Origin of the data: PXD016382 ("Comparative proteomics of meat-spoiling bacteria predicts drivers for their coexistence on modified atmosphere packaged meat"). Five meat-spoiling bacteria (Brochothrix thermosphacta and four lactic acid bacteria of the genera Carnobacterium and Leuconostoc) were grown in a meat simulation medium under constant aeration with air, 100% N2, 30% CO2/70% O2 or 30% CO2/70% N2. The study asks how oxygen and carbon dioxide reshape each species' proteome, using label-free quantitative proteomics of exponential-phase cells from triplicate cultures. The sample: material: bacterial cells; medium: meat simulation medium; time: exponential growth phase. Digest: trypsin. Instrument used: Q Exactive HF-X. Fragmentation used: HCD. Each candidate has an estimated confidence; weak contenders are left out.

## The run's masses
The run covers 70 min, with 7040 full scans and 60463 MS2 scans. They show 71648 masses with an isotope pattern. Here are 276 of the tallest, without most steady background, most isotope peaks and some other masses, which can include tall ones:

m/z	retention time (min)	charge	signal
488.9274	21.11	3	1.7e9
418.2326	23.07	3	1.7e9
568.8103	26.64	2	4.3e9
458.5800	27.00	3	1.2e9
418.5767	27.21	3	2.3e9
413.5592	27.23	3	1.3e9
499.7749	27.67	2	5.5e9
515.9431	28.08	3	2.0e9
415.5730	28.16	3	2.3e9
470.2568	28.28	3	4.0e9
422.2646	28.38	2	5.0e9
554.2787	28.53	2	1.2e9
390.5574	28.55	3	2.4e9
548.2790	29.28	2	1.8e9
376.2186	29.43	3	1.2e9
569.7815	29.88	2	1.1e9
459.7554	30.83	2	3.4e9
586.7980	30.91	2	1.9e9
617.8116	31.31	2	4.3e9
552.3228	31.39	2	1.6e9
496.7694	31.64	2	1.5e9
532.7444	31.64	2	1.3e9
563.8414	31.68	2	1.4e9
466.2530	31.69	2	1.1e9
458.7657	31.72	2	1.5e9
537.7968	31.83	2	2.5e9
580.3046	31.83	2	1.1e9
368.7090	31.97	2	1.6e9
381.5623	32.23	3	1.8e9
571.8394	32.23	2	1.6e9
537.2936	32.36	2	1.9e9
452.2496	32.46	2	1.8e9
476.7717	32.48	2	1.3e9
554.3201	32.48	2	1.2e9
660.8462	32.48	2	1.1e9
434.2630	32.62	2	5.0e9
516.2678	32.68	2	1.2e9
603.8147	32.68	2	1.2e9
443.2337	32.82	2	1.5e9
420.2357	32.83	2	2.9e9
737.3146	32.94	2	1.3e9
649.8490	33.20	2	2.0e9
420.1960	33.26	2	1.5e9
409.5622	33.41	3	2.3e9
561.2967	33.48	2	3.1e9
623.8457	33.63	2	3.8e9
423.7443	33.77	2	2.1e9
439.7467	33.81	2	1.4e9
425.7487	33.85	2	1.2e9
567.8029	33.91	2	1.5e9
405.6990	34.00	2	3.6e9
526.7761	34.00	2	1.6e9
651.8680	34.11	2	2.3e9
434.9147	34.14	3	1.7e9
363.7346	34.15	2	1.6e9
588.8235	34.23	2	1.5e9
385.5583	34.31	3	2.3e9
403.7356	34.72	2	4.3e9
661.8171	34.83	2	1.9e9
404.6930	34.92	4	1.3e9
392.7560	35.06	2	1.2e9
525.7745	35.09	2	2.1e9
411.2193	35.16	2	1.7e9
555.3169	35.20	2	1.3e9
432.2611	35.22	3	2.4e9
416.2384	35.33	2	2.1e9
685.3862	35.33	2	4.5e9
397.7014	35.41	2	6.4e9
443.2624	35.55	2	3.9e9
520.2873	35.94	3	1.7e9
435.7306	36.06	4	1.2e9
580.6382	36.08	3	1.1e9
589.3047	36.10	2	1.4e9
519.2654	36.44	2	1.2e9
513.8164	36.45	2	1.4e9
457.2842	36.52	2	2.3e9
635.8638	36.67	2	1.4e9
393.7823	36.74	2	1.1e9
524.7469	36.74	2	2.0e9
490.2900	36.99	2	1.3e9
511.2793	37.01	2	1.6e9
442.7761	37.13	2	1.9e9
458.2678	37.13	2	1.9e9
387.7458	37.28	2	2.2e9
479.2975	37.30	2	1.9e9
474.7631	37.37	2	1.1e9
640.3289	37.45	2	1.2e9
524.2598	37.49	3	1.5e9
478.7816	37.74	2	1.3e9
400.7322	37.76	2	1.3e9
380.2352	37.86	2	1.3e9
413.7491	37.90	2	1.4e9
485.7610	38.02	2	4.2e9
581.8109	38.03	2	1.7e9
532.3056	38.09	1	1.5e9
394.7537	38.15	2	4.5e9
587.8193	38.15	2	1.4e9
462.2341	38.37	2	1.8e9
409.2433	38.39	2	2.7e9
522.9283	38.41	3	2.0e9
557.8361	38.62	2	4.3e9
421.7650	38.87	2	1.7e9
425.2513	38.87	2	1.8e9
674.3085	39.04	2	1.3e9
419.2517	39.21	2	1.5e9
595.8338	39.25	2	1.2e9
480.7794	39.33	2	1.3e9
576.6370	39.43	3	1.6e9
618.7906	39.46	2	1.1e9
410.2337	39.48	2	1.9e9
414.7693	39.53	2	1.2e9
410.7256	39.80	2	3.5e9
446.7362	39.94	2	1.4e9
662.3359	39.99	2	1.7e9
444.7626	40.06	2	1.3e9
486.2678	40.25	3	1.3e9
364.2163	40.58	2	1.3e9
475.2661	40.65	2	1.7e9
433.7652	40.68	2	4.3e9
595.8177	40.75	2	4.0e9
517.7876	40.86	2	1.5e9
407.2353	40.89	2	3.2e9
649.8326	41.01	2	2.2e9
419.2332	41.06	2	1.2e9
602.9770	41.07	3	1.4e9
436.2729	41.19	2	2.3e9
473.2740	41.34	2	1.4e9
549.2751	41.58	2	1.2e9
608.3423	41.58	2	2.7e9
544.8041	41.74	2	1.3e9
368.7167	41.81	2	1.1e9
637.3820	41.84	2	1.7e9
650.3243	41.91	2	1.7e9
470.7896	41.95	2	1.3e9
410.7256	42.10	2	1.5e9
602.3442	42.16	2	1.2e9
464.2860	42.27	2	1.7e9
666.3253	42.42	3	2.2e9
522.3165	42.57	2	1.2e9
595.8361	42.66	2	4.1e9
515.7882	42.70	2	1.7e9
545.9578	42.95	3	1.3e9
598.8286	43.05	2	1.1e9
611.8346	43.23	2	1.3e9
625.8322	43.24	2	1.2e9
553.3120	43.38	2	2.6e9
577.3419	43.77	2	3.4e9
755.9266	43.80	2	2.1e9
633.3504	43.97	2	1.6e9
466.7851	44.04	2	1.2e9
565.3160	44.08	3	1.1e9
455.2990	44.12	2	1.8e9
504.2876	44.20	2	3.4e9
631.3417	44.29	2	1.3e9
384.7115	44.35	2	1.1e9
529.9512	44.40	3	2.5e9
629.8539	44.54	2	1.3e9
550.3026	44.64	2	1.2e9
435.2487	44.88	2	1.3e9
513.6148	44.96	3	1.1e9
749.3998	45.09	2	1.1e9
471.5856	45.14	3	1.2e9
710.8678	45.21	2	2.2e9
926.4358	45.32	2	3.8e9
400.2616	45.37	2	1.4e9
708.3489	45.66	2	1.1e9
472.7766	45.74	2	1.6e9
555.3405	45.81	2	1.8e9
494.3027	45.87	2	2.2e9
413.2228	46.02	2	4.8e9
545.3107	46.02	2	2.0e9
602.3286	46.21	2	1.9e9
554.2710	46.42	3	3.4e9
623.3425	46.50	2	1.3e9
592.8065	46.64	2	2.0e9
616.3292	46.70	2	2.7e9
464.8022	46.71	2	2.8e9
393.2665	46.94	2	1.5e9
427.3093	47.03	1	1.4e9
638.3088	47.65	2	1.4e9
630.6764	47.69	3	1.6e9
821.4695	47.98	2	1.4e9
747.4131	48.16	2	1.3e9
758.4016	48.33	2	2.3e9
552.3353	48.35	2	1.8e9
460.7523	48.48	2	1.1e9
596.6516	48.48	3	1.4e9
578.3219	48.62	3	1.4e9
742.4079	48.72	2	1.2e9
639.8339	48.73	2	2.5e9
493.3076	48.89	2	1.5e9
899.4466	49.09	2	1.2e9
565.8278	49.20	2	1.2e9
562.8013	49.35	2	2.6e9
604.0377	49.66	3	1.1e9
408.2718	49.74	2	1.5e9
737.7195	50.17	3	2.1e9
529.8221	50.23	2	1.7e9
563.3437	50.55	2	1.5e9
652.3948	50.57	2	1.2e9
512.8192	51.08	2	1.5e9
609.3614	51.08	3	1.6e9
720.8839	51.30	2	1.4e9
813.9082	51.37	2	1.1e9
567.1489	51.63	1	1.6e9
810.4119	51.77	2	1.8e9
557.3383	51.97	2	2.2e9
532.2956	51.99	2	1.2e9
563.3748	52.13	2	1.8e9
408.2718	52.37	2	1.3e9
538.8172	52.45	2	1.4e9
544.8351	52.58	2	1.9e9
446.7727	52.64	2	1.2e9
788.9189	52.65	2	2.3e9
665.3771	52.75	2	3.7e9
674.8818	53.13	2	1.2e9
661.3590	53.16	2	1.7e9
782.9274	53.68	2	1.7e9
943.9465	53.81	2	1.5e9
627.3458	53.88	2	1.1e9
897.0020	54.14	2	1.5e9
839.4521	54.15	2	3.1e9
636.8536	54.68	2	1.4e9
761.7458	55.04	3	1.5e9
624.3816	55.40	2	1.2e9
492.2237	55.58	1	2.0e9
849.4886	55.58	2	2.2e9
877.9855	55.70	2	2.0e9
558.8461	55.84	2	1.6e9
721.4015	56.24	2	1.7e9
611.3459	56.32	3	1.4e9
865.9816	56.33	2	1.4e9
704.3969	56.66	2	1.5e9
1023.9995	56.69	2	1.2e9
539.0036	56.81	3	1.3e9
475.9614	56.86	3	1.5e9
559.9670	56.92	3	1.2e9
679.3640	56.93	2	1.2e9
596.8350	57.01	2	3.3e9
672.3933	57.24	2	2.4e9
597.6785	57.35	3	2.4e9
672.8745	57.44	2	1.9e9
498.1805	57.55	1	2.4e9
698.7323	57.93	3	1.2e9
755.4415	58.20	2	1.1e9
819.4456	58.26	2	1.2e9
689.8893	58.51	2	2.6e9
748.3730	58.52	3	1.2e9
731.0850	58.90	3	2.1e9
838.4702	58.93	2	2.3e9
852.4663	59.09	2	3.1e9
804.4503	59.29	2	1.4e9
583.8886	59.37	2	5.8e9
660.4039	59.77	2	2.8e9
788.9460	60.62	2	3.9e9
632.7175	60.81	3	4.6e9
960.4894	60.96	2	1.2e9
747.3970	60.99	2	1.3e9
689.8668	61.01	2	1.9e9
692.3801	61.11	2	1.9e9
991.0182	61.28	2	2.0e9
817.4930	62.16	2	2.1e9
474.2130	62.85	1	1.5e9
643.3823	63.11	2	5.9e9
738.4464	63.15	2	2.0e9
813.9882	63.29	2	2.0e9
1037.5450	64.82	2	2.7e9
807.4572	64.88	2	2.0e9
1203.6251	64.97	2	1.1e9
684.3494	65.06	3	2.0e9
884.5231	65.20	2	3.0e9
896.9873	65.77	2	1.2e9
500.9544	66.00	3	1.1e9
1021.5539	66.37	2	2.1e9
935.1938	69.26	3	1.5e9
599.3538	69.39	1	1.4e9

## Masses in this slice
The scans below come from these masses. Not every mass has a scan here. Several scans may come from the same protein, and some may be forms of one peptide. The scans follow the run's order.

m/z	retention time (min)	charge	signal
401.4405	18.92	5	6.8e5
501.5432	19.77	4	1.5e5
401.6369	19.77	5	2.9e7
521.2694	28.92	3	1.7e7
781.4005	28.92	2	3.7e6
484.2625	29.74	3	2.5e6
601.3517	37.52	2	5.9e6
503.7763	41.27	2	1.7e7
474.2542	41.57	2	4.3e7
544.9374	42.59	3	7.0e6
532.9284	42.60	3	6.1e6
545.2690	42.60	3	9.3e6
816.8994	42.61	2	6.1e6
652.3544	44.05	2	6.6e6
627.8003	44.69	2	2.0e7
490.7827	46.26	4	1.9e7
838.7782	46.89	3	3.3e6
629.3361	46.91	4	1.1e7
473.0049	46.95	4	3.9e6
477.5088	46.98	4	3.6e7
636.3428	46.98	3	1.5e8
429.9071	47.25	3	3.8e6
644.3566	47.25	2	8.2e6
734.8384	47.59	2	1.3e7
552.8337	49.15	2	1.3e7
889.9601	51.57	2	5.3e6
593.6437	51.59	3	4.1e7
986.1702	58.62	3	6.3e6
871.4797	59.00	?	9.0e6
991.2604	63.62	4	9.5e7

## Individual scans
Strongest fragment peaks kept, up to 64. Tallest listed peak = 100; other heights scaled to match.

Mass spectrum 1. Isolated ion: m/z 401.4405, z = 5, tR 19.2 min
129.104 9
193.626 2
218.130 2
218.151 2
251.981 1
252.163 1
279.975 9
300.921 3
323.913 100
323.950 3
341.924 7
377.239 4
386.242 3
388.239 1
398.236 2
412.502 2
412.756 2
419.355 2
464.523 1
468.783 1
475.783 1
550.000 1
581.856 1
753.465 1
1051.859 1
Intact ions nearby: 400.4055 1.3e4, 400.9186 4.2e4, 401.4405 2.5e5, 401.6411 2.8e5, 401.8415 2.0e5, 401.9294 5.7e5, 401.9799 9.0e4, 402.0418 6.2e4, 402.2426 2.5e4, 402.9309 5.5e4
Suggested sequence: NNKPATSKPSPKPAAKPAAK (low, 60%)
Protein: Translation initiation factor IF-2 (infB, A0A1D2K5S3), if the peptide is right
Marked peaks: 129.104 = y1-H2O+, 377.239 = y8++, 386.242 = y4+, 193.626 = y4++, 218.151 = y2+, 581.856 = y12++, 753.465 = y8+, 388.239 = y12+++

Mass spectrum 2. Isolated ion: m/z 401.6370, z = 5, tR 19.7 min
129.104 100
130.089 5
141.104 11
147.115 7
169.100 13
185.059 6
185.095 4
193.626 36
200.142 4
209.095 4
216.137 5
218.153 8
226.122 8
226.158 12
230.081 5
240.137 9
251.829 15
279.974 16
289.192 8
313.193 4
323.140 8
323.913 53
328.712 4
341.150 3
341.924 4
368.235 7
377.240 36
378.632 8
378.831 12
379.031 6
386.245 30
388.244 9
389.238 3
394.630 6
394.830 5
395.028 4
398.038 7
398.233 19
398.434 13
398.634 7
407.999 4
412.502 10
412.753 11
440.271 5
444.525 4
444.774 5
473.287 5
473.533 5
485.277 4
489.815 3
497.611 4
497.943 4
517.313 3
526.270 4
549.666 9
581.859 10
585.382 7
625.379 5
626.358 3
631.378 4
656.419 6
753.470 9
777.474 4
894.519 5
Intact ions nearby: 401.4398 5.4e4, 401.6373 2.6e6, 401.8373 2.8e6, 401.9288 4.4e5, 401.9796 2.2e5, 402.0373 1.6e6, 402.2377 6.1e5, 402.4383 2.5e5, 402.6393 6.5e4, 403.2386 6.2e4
Suggested sequence: N(deam)NKPATSKPSPKPAAKPAAK (medium, 70%); or NN(deam)KPATSKPSPKPAAKPAAK (very low, 30%)
Protein: Translation initiation factor IF-2 (infB, A0A1D2K5S3)
Marked peaks (top candidate): 129.104 = y1-H2O+, 377.240 = y8++, 193.626 = y4++, 386.245 = y4+, 398.233 = parent-NH3^5, 251.829 = y8+++, 398.434 = parent-NH3^5 iso1, 378.831 = y19^5 iso1, 581.859 = y12++, 388.244 = y12+++, 240.137 = int(PAA), 753.470 = y8+, 549.666 = y17+++, 378.632 = y19^5, 289.192 = y3+, 218.153 = y2+, 147.115 = y1+, 398.634 = parent-NH3^5 iso2, 585.382 = y6+, 368.235 = y4-H2O+, 398.038 = parent-H2O^5, 656.419 = y7+, 379.031 = y19^5 iso2, 230.081 = b2+, 130.089 = y1-NH3+, 328.712 = y7++, 485.277 = int(PATSK), 497.943 = b15+++ iso1, 313.193 = int(SKP), 497.611 = b15+++, 200.142 = y2-H2O+, 526.270 = b5+, 341.150 = b3-NH3+, 489.815 = y10++, 517.313 = y16+++

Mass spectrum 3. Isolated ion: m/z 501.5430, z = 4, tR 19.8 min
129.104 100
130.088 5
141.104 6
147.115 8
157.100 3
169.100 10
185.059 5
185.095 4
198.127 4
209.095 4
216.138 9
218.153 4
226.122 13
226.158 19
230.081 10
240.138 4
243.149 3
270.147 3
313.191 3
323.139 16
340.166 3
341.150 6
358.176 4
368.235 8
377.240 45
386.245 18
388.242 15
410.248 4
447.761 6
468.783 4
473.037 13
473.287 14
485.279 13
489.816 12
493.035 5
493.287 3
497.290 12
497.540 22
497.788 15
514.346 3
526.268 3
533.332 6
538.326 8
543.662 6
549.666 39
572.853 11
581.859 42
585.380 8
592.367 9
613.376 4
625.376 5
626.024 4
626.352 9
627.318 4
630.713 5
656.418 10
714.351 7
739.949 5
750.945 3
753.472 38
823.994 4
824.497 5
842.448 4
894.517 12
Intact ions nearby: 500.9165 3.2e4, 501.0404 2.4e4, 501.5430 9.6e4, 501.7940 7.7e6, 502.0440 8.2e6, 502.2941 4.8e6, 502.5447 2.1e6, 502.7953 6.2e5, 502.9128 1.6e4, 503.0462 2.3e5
Suggested sequence: NNKPATSKPSPKPAAKPAAK (fairly high, 90%)
Protein: Translation initiation factor IF-2 (infB, A0A1D2K5S3)
Marked peaks: 129.104 = y1-H2O+, 377.240 = y8++, 581.859 = y12++, 549.666 = y17+++, 753.472 = y8+, 497.540 = parent-NH3++++ iso1, 226.158 = int(KP), 386.245 = y4+, 388.242 = y12+++, 497.788 = parent-NH3++++ iso2, 473.287 = y19++++ iso1, 473.037 = y19++++, 485.279 = int(PATSK), 489.816 = y10++, 497.290 = parent-NH3++++, 572.853 = y12-H2O++, 169.100 = int(PA), 656.418 = y7+, 592.367 = y18+++, 216.138 = int(SK), 585.380 = y6+, 368.235 = y4-H2O+, 147.115 = y1+, 141.104 = int(PA-CO), 533.332 = y11++, 739.949 = y15++, 130.088 = y1-NH3+, 824.497 = y17++ iso1, 185.095 = int(PS), 823.994 = y17++, 410.248 = int(KPSP), 198.127 = int(SK-H2O), 240.138 = int(PAA), 218.153 = y2+, 270.147 = int(PAT), 313.191 = int(SKP), 157.100 = int(PS-CO), 340.166 = b3-NH3+, 514.346 = y5+, 243.149 = int(NK)

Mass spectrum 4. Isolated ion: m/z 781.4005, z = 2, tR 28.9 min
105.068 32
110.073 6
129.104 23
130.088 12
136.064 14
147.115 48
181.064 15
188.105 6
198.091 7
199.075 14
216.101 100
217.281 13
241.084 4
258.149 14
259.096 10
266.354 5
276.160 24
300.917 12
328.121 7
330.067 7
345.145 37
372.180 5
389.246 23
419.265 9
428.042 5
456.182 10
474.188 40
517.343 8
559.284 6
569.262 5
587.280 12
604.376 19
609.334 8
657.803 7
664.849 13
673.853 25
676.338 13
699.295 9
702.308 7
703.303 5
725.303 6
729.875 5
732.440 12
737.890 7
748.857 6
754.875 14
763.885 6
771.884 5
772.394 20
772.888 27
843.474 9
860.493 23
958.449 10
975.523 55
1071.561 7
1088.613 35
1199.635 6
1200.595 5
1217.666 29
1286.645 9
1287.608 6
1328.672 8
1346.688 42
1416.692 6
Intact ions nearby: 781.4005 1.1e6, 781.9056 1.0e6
Suggested sequence: SQEELDQQSKLEK (high, 99%)
Protein: Demethylmenaquinone methyltransferase (menG, A0A1D2JWW0)
Marked peaks: 216.101 = b2+, 975.523 = y8+, 147.115 = y1+, 1346.688 = y11+, 474.188 = b4+, 345.145 = b3+, 1088.613 = y9+, 1217.666 = y10+, 772.888 = parent-NH3++, 673.853 = y11++, 276.160 = y2+, 129.104 = y1-H2O+, 860.493 = y7+, 389.246 = y3+, 772.394 = parent-H2O++, 604.376 = y5+, 199.075 = b2-NH3+, 258.149 = y2-H2O+, 664.849 = y11-H2O++, 130.088 = y1-NH3+, 732.440 = y6+, 587.280 = b10++, 259.096 = int(EE), 456.182 = b4-H2O+, 1286.645 = b11+, 843.474 = y7-NH3+, 517.343 = y4+, 609.334 = y10++, 1328.672 = y11-H2O+, 328.121 = b3-NH3+, 702.308 = b6+, 737.890 = y12++, 198.091 = b2-H2O+, 1199.635 = y10-H2O+, 188.105 = a2+, 372.180 = int(EEL), 569.262 = b5-H2O+, 241.084 = int(EE-H2O)

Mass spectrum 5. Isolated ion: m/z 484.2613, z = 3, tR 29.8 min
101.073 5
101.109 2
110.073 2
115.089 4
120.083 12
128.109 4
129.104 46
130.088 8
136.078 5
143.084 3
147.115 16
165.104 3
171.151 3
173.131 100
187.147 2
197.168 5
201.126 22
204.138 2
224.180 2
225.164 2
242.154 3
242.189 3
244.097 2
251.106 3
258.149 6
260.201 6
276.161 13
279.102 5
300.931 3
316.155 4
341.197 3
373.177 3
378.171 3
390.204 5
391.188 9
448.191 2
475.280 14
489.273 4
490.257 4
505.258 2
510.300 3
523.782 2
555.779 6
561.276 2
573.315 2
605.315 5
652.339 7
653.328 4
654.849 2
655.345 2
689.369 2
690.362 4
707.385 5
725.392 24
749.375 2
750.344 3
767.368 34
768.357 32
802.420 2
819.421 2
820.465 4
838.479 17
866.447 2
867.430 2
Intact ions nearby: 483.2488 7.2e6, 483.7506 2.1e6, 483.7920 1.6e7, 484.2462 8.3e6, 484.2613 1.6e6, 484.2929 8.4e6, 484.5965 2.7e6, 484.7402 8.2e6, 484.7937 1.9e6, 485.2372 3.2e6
Suggested sequence: AAVVTIM(ox)GHVDHGK (fairly high, 90%)
Protein: Translation initiation factor IF-2 (infB, A0A1D2K5S3)
Marked peaks: 129.104 = y1-H2O+, 147.115 = y1+, 130.088 = y1-NH3+, 555.779 = y10++, 605.315 = y11++, 690.362 = y13++, 115.089 = a2+, 489.273 = b10-H2O++, 143.084 = b2+, 242.154 = b3+, 341.197 = y3+, 505.258 = y9++, 749.375 = y7+, 101.109 = K immonium, 523.782 = y10-CH4SO++, 573.315 = y11-CH4SO++, 110.073 = H immonium, 655.345 = y12++ iso1, 654.849 = y12++, 204.138 = y2+
Likely interfering peptide: TVDYVNEK [z=2] - 201.126 = b2+, 276.161 = y2+, 316.155 = b3+, 390.204 = y3+, 652.339 = y5+, 767.368 = y6+

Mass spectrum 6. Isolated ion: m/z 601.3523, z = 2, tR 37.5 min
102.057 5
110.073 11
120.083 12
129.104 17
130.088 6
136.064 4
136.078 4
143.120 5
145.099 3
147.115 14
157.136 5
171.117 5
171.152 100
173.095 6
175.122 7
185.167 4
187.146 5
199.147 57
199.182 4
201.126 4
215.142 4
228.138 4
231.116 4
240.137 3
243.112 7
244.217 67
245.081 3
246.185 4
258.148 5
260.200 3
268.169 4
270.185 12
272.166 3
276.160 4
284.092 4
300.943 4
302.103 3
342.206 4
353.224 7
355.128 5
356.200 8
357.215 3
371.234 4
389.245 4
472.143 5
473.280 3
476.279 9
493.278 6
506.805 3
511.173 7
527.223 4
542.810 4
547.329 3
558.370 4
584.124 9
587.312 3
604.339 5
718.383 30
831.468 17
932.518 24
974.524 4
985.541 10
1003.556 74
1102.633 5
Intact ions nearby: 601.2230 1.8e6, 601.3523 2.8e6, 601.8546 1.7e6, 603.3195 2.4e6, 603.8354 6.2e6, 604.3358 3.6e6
Suggested sequence: VVATINQSLEK (high, 99%)
Protein: Translation initiation factor IF-2 (infB, A0A1D2K5S3)
Marked peaks: 171.152 = a2+, 1003.556 = y9+, 199.147 = b2+, 718.383 = y6+, 932.518 = y8+, 129.104 = y1-H2O+, 831.468 = y7+, 147.115 = y1+, 270.185 = b3+, 985.541 = y9-H2O+, 476.279 = y4+, 356.200 = int(INQ), 243.112 = int(NQ), 353.224 = b4-H2O+, 493.278 = y9-H2O++, 173.095 = int(AT), 130.088 = y1-NH3+, 1102.633 = y10+, 258.148 = y2-H2O+, 604.339 = y5+, 171.117 = int(VA), 187.146 = int(TI-CO), 102.057 = E immonium, 143.120 = int(VA-CO), 276.160 = y2+, 371.234 = b4+, 389.245 = y3+, 542.810 = y10-H2O++, 201.126 = int(SL), 228.138 = int(IN), 215.142 = int(TI), 145.099 = int(AT-CO), 587.312 = y5-NH3+, 272.166 = int(VAT)

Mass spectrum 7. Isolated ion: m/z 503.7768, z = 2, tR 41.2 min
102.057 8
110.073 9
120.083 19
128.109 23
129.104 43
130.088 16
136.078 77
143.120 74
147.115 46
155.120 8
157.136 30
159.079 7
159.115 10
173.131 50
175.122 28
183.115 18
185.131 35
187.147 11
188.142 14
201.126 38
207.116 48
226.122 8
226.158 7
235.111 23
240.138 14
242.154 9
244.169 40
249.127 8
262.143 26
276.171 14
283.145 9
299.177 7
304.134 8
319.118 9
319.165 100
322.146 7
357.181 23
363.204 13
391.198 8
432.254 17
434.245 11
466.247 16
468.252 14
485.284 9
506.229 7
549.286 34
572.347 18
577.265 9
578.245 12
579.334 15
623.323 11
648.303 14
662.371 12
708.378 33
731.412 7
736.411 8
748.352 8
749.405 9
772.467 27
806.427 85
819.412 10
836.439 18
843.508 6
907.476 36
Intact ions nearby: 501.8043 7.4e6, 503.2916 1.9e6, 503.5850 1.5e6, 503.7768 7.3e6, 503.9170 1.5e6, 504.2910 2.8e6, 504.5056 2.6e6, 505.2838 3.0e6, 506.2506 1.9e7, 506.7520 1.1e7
Suggested sequence: VTGSLWSTR (high, 99%)
Protein: Ethanolamine utilization protein EutN (BTBSAS_20035, A0A1D2K2M2)
Marked peaks: 806.427 = y7+, 173.131 = a2+, 201.126 = b2+, 907.476 = y8+, 549.286 = y4+, 175.122 = y1+, 183.115 = b2-H2O+, 276.171 = y2+, 240.138 = b3-H2O+, 363.204 = y3+, 662.371 = y5+, 749.405 = y6+
Likely interfering peptide: YASLGASIPK [z=2] - 147.115 = y1+, 235.111 = b2+, 244.169 = y2+, 322.146 = b3+, 572.347 = y6+, 772.467 = y8+, 843.508 = y9+

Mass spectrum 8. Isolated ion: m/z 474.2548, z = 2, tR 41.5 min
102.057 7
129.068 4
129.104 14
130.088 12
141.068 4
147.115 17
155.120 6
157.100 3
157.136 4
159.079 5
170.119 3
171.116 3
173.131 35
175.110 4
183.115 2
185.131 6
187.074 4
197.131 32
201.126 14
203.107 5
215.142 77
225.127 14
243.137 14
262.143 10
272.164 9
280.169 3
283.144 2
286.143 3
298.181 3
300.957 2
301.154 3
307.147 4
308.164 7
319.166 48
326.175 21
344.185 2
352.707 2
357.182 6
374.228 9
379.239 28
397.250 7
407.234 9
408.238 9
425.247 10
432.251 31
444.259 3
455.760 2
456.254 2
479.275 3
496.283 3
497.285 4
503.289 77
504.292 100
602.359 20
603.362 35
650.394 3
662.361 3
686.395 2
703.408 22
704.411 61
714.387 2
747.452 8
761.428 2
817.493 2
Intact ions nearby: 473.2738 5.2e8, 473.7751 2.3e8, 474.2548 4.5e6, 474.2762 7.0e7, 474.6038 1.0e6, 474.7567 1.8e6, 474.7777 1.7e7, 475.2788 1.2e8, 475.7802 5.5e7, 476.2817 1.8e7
Suggested sequence: ADVLEIC(cam)K (very low, 35%); or DAVELIC(cam)K (very low, 25%)
Protein: Inosose dehydratase (iolE, A0A1D2KW87), if the peptide is right
Marked peaks (top candidate): 147.115 = y1+, 129.104 = y1-H2O+, 130.088 = y1-NH3+, 102.057 = E immonium, 159.079 = a2+, 187.074 = b2+, 307.147 = y2+, 286.143 = b3+, 662.361 = y5+, 761.428 = y6+
Likely interfering peptide: ELTVALGDK [z=2] - 243.137 = b2+, 262.143 = y2+, 319.166 = y3+, 344.185 = b3+, 432.251 = y4+, 503.289 = y5+, 602.359 = y6+, 703.408 = y7+

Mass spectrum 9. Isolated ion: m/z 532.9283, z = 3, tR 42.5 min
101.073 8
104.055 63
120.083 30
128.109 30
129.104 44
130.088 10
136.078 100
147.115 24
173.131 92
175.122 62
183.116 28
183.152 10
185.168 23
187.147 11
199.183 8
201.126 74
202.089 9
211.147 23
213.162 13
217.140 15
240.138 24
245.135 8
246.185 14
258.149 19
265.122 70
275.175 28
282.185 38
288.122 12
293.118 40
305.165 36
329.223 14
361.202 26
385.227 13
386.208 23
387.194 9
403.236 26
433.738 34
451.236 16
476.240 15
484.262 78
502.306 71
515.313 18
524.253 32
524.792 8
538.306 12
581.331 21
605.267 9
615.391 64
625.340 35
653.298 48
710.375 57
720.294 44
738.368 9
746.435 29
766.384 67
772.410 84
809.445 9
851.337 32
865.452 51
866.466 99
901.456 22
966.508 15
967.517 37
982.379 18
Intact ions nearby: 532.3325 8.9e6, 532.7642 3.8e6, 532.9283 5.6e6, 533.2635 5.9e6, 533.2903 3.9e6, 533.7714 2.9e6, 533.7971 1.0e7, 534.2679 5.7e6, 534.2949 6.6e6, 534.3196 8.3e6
Suggested sequence: KETMDDMMIVQGAK (high, 99%)
Protein: Demethylmenaquinone methyltransferase (menG, A0A1D2JWW0)
Marked peaks: 201.126 = y2-NH3+, 502.306 = y5+, 615.391 = y6+, 104.055 = M immonium, 720.294 = b6+, 129.104 = y1-H2O+, 851.337 = b7+, 746.435 = y7+, 275.175 = y3+, 403.236 = y4+, 240.138 = b2-H2O+, 147.115 = y1+, 386.208 = y4-NH3+, 258.149 = b2+, 982.379 = b8+, 385.227 = y4-H2O+, 130.088 = y1-NH3+, 605.267 = b5+, 101.073 = Q immonium
Likely interfering peptide: YEFSTVYR [z=2] - 175.122 = y1+, 293.118 = b2+, 538.306 = y4+, 625.340 = y5+, 772.410 = y6+, 901.456 = y7+

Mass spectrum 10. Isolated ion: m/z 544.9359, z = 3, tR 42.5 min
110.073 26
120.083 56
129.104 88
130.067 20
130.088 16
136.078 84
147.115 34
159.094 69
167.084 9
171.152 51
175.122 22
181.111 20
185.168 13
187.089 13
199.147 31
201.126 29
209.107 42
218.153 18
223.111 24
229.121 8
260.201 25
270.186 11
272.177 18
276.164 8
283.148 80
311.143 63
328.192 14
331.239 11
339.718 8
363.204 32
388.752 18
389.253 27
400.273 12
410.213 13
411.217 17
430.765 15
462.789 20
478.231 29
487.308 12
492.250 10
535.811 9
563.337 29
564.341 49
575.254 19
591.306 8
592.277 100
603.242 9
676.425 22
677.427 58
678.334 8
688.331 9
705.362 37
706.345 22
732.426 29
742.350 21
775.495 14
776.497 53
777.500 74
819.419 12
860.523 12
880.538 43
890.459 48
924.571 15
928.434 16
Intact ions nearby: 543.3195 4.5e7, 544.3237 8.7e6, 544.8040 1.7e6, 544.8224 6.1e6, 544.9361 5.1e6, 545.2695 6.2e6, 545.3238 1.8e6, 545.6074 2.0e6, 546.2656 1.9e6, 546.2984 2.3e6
Suggested sequence: SYKEYAWLNDSTR (high, 99%)
Protein: Demethylmenaquinone methyltransferase (menG, A0A1D2JWW0)
Marked peaks: 592.277 = y5+, 136.078 = Y immonium, 159.094 = W immonium, 705.362 = y6+, 363.204 = y3+, 478.231 = y4+, 223.111 = a2+, 175.122 = y1+, 742.350 = b6+, 575.254 = y5-NH3+, 928.434 = b7+, 492.250 = int(KEYA), 688.331 = y6-NH3+
Likely interfering peptide: VVAIDISDEK [z=2] - 147.115 = y1+, 199.147 = b2+, 270.186 = b3+, 591.306 = y5+, 819.419 = y7+, 890.459 = y8+

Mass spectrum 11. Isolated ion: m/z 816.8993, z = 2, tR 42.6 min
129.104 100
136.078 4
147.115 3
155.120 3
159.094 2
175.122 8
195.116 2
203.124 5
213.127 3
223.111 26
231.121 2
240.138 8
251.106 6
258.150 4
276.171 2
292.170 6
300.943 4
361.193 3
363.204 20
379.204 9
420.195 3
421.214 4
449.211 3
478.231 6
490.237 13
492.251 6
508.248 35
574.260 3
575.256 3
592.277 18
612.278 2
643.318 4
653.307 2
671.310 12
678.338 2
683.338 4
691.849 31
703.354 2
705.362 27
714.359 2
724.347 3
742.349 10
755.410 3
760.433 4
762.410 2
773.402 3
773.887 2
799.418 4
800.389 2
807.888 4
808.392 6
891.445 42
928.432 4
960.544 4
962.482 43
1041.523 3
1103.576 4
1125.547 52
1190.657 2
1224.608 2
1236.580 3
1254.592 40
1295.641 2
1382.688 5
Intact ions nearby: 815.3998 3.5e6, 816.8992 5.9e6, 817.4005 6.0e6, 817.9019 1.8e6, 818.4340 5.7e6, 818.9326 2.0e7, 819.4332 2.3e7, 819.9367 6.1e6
The same neutral mass as scan 10, in a different charge state and at about the same time. The peaks in common include scan 10's b6+, b7+, y1+, y3+, y4+, y5+ and y6+.
Suggested sequence: SYKEYAWLNDSTR (high, 99%)
Protein: Demethylmenaquinone methyltransferase (menG, A0A1D2JWW0)
Marked peaks: 1125.547 = y9+, 962.482 = y8+, 891.445 = y7+, 1254.592 = y10+, 508.248 = b4+, 691.849 = y11++, 705.362 = y6+, 223.111 = a2+, 363.204 = y3+, 592.277 = y5+, 490.237 = b4-H2O+, 671.310 = b5+, 742.349 = b6+, 379.204 = b3+, 175.122 = y1+, 240.138 = int(KE-H2O), 492.251 = int(KEYA), 251.106 = b2+, 808.392 = parent-H2O++ iso1, 478.231 = y4+, 292.170 = int(YK), 1382.688 = y11+, 643.318 = a5+, 421.214 = int(YKE), 928.432 = b7+, 683.338 = y11-NH3++, 258.150 = int(KE), 807.888 = parent-H2O++, 136.078 = Y immonium, 1041.523 = b8+, 1236.580 = y10-H2O+, 361.193 = b3-H2O+, 724.347 = b6-H2O+, 574.260 = y5-H2O+, 653.307 = b5-H2O+, 159.094 = W immonium, 714.359 = a6+, 276.171 = y2+

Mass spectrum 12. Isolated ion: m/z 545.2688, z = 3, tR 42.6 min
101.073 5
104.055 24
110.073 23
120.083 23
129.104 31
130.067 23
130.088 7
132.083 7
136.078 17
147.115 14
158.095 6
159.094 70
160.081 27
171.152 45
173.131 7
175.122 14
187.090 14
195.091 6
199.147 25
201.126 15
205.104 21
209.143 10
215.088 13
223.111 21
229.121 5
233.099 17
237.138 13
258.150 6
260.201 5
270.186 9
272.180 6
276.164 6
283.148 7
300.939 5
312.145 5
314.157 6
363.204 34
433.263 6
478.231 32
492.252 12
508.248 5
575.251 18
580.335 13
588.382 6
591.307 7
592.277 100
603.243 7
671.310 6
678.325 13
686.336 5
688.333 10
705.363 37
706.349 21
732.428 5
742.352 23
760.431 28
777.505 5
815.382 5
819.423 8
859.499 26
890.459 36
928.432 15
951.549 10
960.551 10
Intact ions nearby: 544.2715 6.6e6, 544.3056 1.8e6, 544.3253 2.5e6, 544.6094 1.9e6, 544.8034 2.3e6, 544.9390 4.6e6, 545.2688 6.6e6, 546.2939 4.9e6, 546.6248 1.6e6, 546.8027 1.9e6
Suggested sequence: SYKEYAWLNDSTR selected as M+1 (high, 99%)
Protein: Demethylmenaquinone methyltransferase (menG, A0A1D2JWW0)
Marked peaks: 592.277 = y5+, 159.094 = W immonium, 705.363 = y6+, 363.204 = y3+, 478.231 = y4+, 742.352 = b6+, 223.111 = a2+, 575.251 = y5-NH3+, 136.078 = Y immonium, 928.432 = b7+, 175.122 = y1+, 492.252 = int(KEYA), 688.333 = y6-NH3+, 671.310 = b5+, 158.095 = y1-NH3+, 508.248 = b4+

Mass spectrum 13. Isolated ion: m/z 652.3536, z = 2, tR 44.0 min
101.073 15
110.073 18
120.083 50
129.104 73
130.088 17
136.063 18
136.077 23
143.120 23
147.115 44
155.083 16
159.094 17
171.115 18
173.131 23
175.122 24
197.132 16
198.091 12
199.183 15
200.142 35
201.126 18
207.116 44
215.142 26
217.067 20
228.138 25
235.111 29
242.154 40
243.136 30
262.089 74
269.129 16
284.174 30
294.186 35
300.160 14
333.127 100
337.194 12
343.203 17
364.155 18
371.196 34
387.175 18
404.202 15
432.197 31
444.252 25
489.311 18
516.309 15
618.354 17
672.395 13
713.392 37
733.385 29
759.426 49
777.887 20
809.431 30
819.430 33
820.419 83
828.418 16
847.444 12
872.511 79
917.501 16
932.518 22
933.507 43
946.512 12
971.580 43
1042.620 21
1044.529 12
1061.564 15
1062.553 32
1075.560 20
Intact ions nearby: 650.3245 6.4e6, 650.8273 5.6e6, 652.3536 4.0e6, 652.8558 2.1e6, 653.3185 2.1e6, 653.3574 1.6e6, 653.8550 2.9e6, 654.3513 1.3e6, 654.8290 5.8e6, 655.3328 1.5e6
Suggested sequence: M(ox)NAVISFQLHK (high, 99%)
Protein: Demethylmenaquinone methyltransferase (menG, A0A1D2JWW0)
Marked peaks: 333.127 = b3+, 872.511 = y7+, 262.089 = b2+, 129.104 = y1-H2O+, 120.083 = F immonium, 759.426 = y6+, 147.115 = y1+, 971.580 = y8+, 432.197 = b4+, 284.174 = y2+, 1042.620 = y9+, 110.073 = H immonium, 130.088 = y1-NH3+, 269.129 = b3-CH4SO+, 404.202 = a4+, 101.073 = Q immonium, 672.395 = y5+, 198.091 = b2-CH4SO+

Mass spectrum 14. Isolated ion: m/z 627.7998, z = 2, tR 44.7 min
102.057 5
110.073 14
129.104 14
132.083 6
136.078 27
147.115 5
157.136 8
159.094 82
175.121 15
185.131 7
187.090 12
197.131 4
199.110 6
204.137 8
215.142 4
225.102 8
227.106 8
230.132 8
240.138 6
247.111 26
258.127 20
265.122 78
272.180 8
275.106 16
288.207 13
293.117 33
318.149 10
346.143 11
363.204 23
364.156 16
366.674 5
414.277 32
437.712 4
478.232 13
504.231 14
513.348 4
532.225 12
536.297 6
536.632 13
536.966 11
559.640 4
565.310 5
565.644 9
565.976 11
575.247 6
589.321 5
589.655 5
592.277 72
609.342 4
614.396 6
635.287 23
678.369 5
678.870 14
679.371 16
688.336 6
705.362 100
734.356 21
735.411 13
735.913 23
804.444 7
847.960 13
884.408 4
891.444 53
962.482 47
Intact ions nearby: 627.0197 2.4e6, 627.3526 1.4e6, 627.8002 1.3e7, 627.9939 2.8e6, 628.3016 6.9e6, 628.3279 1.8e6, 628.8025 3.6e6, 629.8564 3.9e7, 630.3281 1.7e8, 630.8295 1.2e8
Against scan 11, the neutral mass is about 378.20 Da lighter. Shared peaks include that scan's y1+, y3+, y4+, y5+, y6+, y7+ and y8+. Moved by the same mass: scan 11's b5+ to 293.117 (b2+ here), b6+ to 364.156 (b3+ here).
Suggested sequence: EYAWLNDSTR (high, 99%)
Protein: Demethylmenaquinone methyltransferase (menG, A0A1D2JWW0)
Marked peaks: 705.362 = y6+, 159.094 = W immonium, 265.122 = a2+, 592.277 = y5+, 891.444 = y7+, 962.482 = y8+, 293.117 = b2+, 136.078 = Y immonium, 363.204 = y3+, 258.127 = int(AW), 275.106 = b2-H2O+, 364.156 = b3+, 175.121 = y1+, 478.232 = y4+, 532.225 = b4-H2O+, 346.143 = b3-H2O+, 230.132 = int(AW-CO), 688.336 = y6-NH3+, 575.247 = y5-NH3+, 102.057 = a1+, 437.712 = y7-NH3++
Likely interfering peptide: SFREDVPEGSYTVPLGK [z=3] - 147.115 = y1+, 204.137 = y2+, 414.277 = y4+, 513.348 = y5+, 614.396 = y6+, 635.287 = b5+, 734.356 = b6+

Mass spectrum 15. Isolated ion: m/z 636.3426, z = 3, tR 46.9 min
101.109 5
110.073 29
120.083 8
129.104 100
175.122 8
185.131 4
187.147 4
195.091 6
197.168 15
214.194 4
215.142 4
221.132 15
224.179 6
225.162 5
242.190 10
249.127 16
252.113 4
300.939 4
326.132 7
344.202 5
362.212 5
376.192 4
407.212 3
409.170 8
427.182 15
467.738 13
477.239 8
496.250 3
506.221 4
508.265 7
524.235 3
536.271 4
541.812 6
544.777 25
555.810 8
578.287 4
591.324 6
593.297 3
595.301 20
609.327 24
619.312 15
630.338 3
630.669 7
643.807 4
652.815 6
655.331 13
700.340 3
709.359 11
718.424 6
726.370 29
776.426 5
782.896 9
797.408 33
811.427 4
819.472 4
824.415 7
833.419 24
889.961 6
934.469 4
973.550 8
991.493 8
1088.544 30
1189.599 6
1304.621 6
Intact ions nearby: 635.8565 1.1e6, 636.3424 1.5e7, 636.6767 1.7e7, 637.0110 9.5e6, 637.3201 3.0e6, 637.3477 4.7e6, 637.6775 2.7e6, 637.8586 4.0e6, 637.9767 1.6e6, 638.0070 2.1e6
Suggested sequence: KITFLDTPGHAAFTTMR (high, 99%)
Protein: Translation initiation factor IF-2 (infB, A0A1D2K5S3)
Marked peaks: 797.408 = y7+, 1088.544 = y10+, 110.073 = H immonium, 726.370 = y6+, 544.777 = y10++, 833.419 = y15++, 595.301 = y11++, 249.127 = int(TF), 221.132 = int(TF-CO), 655.331 = y5+, 467.738 = y8++, 709.359 = y13++, 242.190 = b2+, 782.896 = y14++, 120.083 = F immonium, 555.810 = b10++, 175.122 = y1+, 991.493 = y9+, 973.550 = b9+, 477.239 = int(TFLD), 630.669 = parent-NH3+++, 824.415 = y15-H2O++, 508.265 = y4+, 591.324 = b11++, 652.815 = y12++, 224.179 = b2-H2O+, 889.961 = y16++, 195.091 = int(GH), 1304.621 = y12+, 718.424 = b6+, 1189.599 = y11+, 362.212 = int(ITF), 344.202 = int(ITF-H2O), 101.109 = a1+, 225.162 = b2-NH3+, 934.469 = y8+, 214.194 = a2+, 819.472 = b7+, 643.807 = y12-H2O++, 376.192 = int(FLD), 187.147 = int(IT-CO), 215.142 = int(IT), 496.250 = y9++, 630.338 = parent-H2O+++, 407.212 = y3+

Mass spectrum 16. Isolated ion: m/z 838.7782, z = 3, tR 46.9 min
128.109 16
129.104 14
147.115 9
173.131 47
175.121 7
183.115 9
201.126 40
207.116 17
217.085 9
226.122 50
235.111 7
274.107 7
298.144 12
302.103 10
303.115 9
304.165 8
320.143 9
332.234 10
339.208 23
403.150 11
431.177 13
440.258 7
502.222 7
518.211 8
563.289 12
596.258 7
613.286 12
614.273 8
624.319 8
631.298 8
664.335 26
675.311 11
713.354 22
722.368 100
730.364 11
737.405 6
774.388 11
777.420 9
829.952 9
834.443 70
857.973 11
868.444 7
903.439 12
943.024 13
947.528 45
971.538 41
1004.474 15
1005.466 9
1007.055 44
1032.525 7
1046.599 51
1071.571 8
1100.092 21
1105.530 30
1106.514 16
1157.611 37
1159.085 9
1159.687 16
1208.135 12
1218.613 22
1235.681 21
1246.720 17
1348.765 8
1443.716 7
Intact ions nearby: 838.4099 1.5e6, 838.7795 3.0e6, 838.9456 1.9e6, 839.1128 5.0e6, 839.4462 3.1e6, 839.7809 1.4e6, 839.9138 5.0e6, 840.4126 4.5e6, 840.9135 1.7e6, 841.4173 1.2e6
Suggested sequence: VTDGEAGGITQHIGAYQLELEGKK (high, 99%)
Protein: Translation initiation factor IF-2 (infB, A0A1D2K5S3)
Marked peaks: 173.131 = a2+, 1007.055 = y19++, 971.538 = y18++, 201.126 = b2+, 1157.611 = y22++, 1235.681 = y11+, 1100.092 = y21++, 129.104 = y1-H2O+, 943.024 = y17++, 1208.135 = y23++, 298.144 = b3-H2O+, 857.973 = y15++, 403.150 = int(TDGE), 302.103 = int(DGE), 332.234 = y3+, 147.115 = y1+, 183.115 = b2-H2O+, 1348.765 = y12+, 1071.571 = y20++, 502.222 = b5+, 274.107 = int(TDG)
Likely interfering peptide: MGNQSIVIGITGGTGSGK [z=2] - 303.115 = b3+, 431.177 = b4+, 518.211 = b5+, 563.289 = y7+, 631.298 = b6+, 664.335 = y8+, 730.364 = b7+, 777.420 = y9+, 834.443 = y10+, 947.528 = y11+, 1046.599 = y12+, 1159.687 = y13+, 1246.720 = y14+

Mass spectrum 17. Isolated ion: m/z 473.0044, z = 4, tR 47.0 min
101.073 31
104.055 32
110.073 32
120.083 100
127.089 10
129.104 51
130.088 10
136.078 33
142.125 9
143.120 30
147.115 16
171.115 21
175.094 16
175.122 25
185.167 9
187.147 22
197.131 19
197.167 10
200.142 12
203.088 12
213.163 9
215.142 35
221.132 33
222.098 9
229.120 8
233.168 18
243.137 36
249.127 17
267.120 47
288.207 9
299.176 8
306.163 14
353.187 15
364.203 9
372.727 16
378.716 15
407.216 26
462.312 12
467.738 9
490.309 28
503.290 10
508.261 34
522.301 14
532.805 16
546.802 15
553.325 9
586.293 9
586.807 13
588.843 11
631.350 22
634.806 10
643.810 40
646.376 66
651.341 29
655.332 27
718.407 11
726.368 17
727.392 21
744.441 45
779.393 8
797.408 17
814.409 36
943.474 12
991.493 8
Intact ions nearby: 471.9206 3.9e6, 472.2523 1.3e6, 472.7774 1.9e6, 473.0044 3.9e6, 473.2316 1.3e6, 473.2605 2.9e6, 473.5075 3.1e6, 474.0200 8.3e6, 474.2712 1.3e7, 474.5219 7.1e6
Relative to scan 15, the neutral mass is about 18.02 Da lighter. Recurring here: that scan's y1+, y3+, y4+, y5+, y6+, y7+, y8++ and y9+. Moved by the same mass, divided by the ion's charge: scan 15's b10++ to 546.802, y11++ to 586.293, y12++ to 643.810.
Suggested sequence: KITFLDT(-h2o)PGHAAFTTMR (medium, 80%); or KITFLD(-h2o)TPGHAAFTTMR (very low, 10%)
Protein: Translation initiation factor IF-2 (infB, A0A1D2K5S3)
Marked peaks (top candidate): 120.083 = F immonium, 643.810 = y12++, 508.261 = y4+, 110.073 = H immonium, 104.055 = M immonium, 490.309 = b4+, 655.332 = y5+, 407.216 = y3+, 175.122 = y1+, 797.408 = y7+, 726.368 = y6+, 546.802 = b10++, 306.163 = y2+, 462.312 = a4+, 634.806 = y12-H2O++, 586.293 = y11++, 467.738 = y8++, 779.393 = y7-H2O+, 991.493 = y9+

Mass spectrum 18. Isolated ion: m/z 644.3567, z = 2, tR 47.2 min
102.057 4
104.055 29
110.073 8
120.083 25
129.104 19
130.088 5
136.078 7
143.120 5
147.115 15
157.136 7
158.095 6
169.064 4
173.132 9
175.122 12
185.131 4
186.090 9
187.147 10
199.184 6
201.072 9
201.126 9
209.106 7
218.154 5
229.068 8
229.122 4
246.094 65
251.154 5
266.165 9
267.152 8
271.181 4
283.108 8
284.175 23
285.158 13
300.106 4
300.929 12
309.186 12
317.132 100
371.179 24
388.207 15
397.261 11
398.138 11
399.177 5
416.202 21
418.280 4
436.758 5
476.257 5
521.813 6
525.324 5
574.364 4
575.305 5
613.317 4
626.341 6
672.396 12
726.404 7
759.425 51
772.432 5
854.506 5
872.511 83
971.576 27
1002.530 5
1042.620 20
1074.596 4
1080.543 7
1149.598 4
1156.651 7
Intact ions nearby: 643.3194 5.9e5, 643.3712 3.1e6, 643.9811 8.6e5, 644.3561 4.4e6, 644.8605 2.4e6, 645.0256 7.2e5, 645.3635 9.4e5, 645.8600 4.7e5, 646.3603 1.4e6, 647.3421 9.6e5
Compared with scan 13, the neutral mass is about 15.99 Da lighter. The peaks in common include that scan's y1+, y2+, y5+, y6+, y7+, y8+ and y9+. Shifted by that mass: that scan's b2+ to 246.094, b3+ to 317.132, b4+ to 416.202.
Suggested sequence: MNAVISFQLHK (high, 99%)
Protein: Demethylmenaquinone methyltransferase (menG, A0A1D2JWW0)
Marked peaks: 317.132 = b3+, 872.511 = y7+, 246.094 = b2+, 759.425 = y6+, 104.055 = M immonium, 971.576 = y8+, 120.083 = F immonium, 284.175 = y2+, 416.202 = b4+, 1042.620 = y9+, 129.104 = y1-H2O+, 388.207 = a4+, 147.115 = y1+, 285.158 = int(NAV), 672.396 = y5+, 397.261 = y3+, 173.132 = int(IS-CO), 266.165 = y2-H2O+, 201.126 = int(IS), 186.090 = int(NA), 229.068 = b2-NH3+, 267.152 = y2-NH3+, 110.073 = H immonium, 521.813 = y9++, 158.095 = int(NA-CO), 525.324 = y4+, 476.257 = int(ISFQ), 436.758 = y7++, 854.506 = y7-H2O+, 399.177 = b4-NH3+, 130.088 = y1-NH3+, 251.154 = int(LH), 300.106 = b3-NH3+

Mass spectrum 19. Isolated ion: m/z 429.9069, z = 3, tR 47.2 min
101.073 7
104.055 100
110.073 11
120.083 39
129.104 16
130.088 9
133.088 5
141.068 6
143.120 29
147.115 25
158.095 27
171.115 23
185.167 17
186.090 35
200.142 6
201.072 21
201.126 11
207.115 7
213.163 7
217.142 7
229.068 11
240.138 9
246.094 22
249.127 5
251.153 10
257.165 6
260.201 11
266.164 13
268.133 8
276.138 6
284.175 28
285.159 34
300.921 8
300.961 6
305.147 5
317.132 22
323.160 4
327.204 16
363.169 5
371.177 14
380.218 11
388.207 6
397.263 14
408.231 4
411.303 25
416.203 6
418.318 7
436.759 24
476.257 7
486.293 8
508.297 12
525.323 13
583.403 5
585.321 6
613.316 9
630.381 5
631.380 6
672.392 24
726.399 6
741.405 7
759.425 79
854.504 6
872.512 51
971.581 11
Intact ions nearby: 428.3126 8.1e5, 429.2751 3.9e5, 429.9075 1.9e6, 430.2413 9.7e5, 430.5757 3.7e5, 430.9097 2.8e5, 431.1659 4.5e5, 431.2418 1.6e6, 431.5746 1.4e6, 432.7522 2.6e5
The same neutral mass as scan 18, in a different charge state and at about the same time. Recurring here: scan 18's y2+, y3+, y4+, y5+, y6+, y7+, y7++ and y8+.
Suggested sequence: MNAVISFQLHK (high, 99%)
Protein: Demethylmenaquinone methyltransferase (menG, A0A1D2JWW0)
Marked peaks: 104.055 = M immonium, 759.425 = y6+, 872.512 = y7+, 120.083 = F immonium, 186.090 = int(NA), 285.159 = int(NAV), 143.120 = int(AV-CO), 284.175 = y2+, 158.095 = int(NA-CO), 147.115 = y1+, 672.392 = y5+, 436.759 = y7++, 171.115 = int(AV), 246.094 = b2+, 317.132 = b3+, 185.167 = int(VI-CO), 129.104 = y1-H2O+, 397.263 = y3+, 525.323 = y4+, 266.164 = y2-H2O+, 508.297 = y4-NH3+, 971.581 = y8+, 229.068 = b2-NH3+, 201.126 = int(IS), 110.073 = H immonium, 380.218 = y6++, 251.153 = int(LH), 130.088 = y1-NH3+, 486.293 = y8++, 213.163 = int(VI), 476.257 = int(ISFQ), 101.073 = Q immonium, 416.203 = b4+, 854.504 = y7-H2O+, 388.207 = a4+, 276.138 = int(FQ), 363.169 = int(SFQ)

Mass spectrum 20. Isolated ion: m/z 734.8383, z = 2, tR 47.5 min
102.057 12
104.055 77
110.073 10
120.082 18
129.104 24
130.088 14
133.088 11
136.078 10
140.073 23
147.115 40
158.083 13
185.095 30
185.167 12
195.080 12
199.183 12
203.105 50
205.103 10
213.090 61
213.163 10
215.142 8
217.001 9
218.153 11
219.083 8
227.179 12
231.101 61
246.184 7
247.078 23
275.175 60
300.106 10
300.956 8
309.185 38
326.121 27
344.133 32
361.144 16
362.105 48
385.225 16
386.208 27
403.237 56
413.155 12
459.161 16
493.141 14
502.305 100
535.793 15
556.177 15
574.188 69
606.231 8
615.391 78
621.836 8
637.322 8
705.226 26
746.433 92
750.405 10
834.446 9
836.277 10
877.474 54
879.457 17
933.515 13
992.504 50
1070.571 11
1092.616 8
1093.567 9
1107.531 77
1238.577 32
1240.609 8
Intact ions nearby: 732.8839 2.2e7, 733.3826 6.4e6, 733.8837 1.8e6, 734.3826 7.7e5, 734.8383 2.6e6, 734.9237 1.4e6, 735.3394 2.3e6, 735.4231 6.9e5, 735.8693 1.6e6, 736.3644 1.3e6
Against scan 9, this peptide measures about 128.10 Da lighter. The peaks in common include scan 9's y1+, y3+, y4+, y5+, y6+ and y7+.
Suggested sequence: ETMDDMMIVQGAK (high, 99%)
Protein: Demethylmenaquinone methyltransferase (menG, A0A1D2JWW0)
Marked peaks: 502.305 = y5+, 746.433 = y7+, 615.391 = y6+, 1107.531 = y10+, 104.055 = M immonium, 574.188 = b5-H2O+, 213.090 = b2-H2O+, 231.101 = b2+, 275.175 = y3+, 403.237 = y4+, 877.474 = y8+, 992.504 = y9+, 203.105 = a2+, 362.105 = int(MDD), 147.115 = y1+, 1238.577 = y11+, 344.133 = b3-H2O+, 386.208 = y4-NH3+, 705.226 = b6-H2O+, 129.104 = y1-H2O+, 247.078 = int(MD), 459.161 = b4-H2O+, 385.225 = y4-H2O+, 130.088 = y1-NH3+, 185.167 = int(IV-CO), 102.057 = a1+, 218.153 = y2+, 836.277 = b7-H2O+, 213.163 = int(IV), 219.083 = int(MD-CO)

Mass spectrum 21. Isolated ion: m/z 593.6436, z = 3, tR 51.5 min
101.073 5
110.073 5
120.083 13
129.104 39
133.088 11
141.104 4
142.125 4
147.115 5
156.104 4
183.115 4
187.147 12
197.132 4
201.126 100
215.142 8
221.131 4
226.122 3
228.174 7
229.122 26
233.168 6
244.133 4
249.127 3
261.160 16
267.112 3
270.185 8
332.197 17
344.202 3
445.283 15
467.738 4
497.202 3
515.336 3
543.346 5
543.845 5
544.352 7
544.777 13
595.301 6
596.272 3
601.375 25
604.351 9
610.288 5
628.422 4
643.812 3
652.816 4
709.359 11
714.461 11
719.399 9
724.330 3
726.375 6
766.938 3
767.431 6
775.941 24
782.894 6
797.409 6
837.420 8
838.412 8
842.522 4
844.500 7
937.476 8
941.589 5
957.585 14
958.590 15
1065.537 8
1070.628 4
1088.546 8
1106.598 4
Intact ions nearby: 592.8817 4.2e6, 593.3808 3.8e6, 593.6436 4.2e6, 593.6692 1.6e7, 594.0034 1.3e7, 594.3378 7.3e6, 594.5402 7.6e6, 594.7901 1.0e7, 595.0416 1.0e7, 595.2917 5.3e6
Against scan 15, this peptide measures about 128.10 Da lighter. Recurring here: scan 15's y7+, y8++, y10+, y10++, y11++, y12++, y13++ and y14++.
Suggested sequence: ITFLDTPGHAAFTTMR (fairly high, 90%)
Protein: Translation initiation factor IF-2 (infB, A0A1D2K5S3)
Marked peaks: 544.777 = y10++, 120.083 = F immonium, 187.147 = a2+, 709.359 = y13++, 1088.546 = y10+, 215.142 = b2+, 595.301 = y11++, 726.375 = y6+, 797.409 = y7+, 782.894 = y14++, 110.073 = H immonium, 197.132 = b2-H2O+, 652.816 = y12++, 467.738 = y8++, 344.202 = b3-H2O+, 643.812 = y12-H2O++
Likely interfering peptide: DILTEHEVQLGVIANK [z=3] - 147.115 = y1+, 229.122 = b2+, 261.160 = y2+, 332.197 = y3+, 445.283 = y4+, 544.352 = y5+, 601.375 = y6+, 714.461 = y7+, 838.412 = b7+, 842.522 = y8+, 937.476 = b8+, 941.589 = y9+, 1065.537 = b9+

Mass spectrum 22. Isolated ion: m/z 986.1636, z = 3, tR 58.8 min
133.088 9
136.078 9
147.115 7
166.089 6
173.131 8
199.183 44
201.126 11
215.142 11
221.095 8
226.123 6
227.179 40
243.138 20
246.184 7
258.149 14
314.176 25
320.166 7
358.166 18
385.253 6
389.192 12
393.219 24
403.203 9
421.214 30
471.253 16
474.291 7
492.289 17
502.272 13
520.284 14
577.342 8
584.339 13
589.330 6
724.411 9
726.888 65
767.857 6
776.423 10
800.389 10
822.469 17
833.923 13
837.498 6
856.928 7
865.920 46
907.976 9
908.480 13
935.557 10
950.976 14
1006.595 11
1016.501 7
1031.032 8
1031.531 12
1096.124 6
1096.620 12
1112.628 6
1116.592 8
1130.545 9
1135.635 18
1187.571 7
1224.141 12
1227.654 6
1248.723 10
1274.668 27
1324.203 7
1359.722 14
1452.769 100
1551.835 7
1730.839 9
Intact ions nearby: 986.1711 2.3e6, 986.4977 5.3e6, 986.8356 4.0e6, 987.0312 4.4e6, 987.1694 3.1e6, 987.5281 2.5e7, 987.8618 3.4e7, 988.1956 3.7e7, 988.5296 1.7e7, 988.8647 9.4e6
Suggested sequence: LIIDELNNMGIPVTNHMSM(ox)LDDEVVK (low, 45%); or LIIDELNNMGIPVTNHM(ox)SMLDDEVVK (low, 45%)
Protein: Translation initiation factor IF-2 (infB, A0A1D2K5S3)
Marked peaks (top candidate): 865.920 = y15++, 199.183 = a2+, 227.179 = b2+, 358.166 = int(IDE), 471.253 = int(IIDE), 950.976 = y17++, 833.923 = y15-CH4SO++, 908.480 = b8-NH3+, 584.339 = b5+, 1730.839 = y15+, 1130.545 = y20++, 173.131 = y3++, 1016.501 = y18++, 147.115 = y1+, 856.928 = y15-H2O++, 246.184 = y2+, 767.857 = y13++, 589.330 = y5+

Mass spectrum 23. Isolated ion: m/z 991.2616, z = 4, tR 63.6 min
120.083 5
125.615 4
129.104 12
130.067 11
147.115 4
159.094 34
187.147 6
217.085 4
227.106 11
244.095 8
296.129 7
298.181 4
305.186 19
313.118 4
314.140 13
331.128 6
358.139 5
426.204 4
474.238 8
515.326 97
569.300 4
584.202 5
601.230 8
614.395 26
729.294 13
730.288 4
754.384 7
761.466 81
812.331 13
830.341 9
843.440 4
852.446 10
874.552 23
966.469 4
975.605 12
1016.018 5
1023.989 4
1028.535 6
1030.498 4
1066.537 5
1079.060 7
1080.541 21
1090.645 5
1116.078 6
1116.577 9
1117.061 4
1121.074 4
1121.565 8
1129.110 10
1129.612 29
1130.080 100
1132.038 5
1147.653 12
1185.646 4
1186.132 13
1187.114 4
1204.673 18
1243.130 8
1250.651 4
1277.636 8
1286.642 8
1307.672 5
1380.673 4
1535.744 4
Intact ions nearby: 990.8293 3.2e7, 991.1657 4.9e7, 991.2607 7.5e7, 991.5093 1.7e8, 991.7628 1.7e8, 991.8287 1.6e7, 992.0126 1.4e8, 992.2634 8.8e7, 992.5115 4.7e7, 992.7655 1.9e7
Suggested sequence: IDKPDANPDNVMQALTEHGLVPESWGGDTIFVPISAK (fairly high, 90%)
Protein: Translation initiation factor IF-2 (infB, A0A1D2K5S3)
Marked peaks: 1130.080 = b21++, 515.326 = y5+, 761.466 = y7+, 159.094 = W immonium, 614.395 = y6+, 874.552 = y8+, 1080.541 = b20++, 305.186 = y3+, 1204.673 = y12+, 314.140 = int(PES), 975.605 = y9+, 129.104 = y1-H2O+, 1147.653 = y11+, 227.106 = int(PE), 852.446 = y16++, 1286.642 = b24++, 1243.130 = b23++, 1277.636 = b24-H2O++, 1121.565 = b21-NH3++, 754.384 = b7+, 296.129 = int(PES-H2O), 331.128 = int(GGDT), 120.083 = F immonium, 1121.074 = b21-H2O++, 1535.744 = b29-H2O++, 966.469 = b9+, 1023.989 = b19++, 426.204 = int(PDNV), 147.115 = y1+, 298.181 = int(PIS), 569.300 = b5+, 843.440 = y16-H2O++, 217.085 = int(ES)

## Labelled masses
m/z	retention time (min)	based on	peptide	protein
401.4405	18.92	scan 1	NNKPATSKPSPKPAAKPAAK (uncertain)	infB, if the peptide is right
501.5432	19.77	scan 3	NNKPATSKPSPKPAAKPAAK	infB
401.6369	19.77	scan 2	N(deam)NKPATSKPSPKPAAKPAAK (site uncertain)	infB
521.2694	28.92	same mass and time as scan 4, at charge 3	SQEELDQQSKLEK	menG
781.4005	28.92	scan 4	SQEELDQQSKLEK	menG
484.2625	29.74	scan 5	AAVVTIM(ox)GHVDHGK	infB
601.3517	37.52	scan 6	VVATINQSLEK	infB
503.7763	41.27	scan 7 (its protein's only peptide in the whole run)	VTGSLWSTR	Ethanolamine utilization protein EutN (A0A1D2K2M2) (rests on one peptide)
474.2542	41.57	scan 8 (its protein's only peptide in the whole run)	ADVLEIC(cam)K (only a guess)	iolE, if the peptide is right (rests on one peptide)
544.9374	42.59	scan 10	SYKEYAWLNDSTR	menG
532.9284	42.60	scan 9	KETMDDMMIVQGAK	menG
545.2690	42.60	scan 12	SYKEYAWLNDSTR selected as M+1	menG
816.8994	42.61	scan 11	SYKEYAWLNDSTR	menG
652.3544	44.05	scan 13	M(ox)NAVISFQLHK	menG
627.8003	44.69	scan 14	EYAWLNDSTR	menG
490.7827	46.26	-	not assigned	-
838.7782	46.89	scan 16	VTDGEAGGITQHIGAYQLELEGKK	infB
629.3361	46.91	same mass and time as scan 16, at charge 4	VTDGEAGGITQHIGAYQLELEGKK	infB
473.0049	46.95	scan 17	KITFLDT(-h2o)PGHAAFTTMR (site uncertain)	infB
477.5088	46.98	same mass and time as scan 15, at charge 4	KITFLDTPGHAAFTTMR	infB
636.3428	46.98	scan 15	KITFLDTPGHAAFTTMR	infB
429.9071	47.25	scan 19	MNAVISFQLHK	menG
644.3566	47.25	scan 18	MNAVISFQLHK	menG
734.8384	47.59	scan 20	ETMDDMMIVQGAK	menG
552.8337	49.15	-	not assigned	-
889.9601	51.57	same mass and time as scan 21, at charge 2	ITFLDTPGHAAFTTMR	infB
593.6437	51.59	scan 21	ITFLDTPGHAAFTTMR	infB
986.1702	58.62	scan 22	LIIDELNNMGIPVTNHMSM(ox)LDDEVVK (site uncertain)	infB
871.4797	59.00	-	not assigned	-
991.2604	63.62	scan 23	IDKPDANPDNVMQALTEHGLVPESWGGDTIFVPISAK	infB

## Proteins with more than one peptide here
- Scans 2, 3, 5, 6, 15, 16, 17, 21, 22 and 23: 8 peptides of Translation initiation factor IF-2 (infB, A0A1D2K5S3). These scans cover residues 19-44, 77-96, 225-235, 277-290, 302-341 and 386-422 of its 777 residues. Scan 1 may belong here too.
- Scans 4, 9, 10, 11, 12, 13, 14, 18, 19 and 20: 6 peptides of Demethylmenaquinone methyltransferase (menG, A0A1D2JWW0). These scans cover residues 2-14, 29-39, 43-56 and 190-202 of its 241 residues.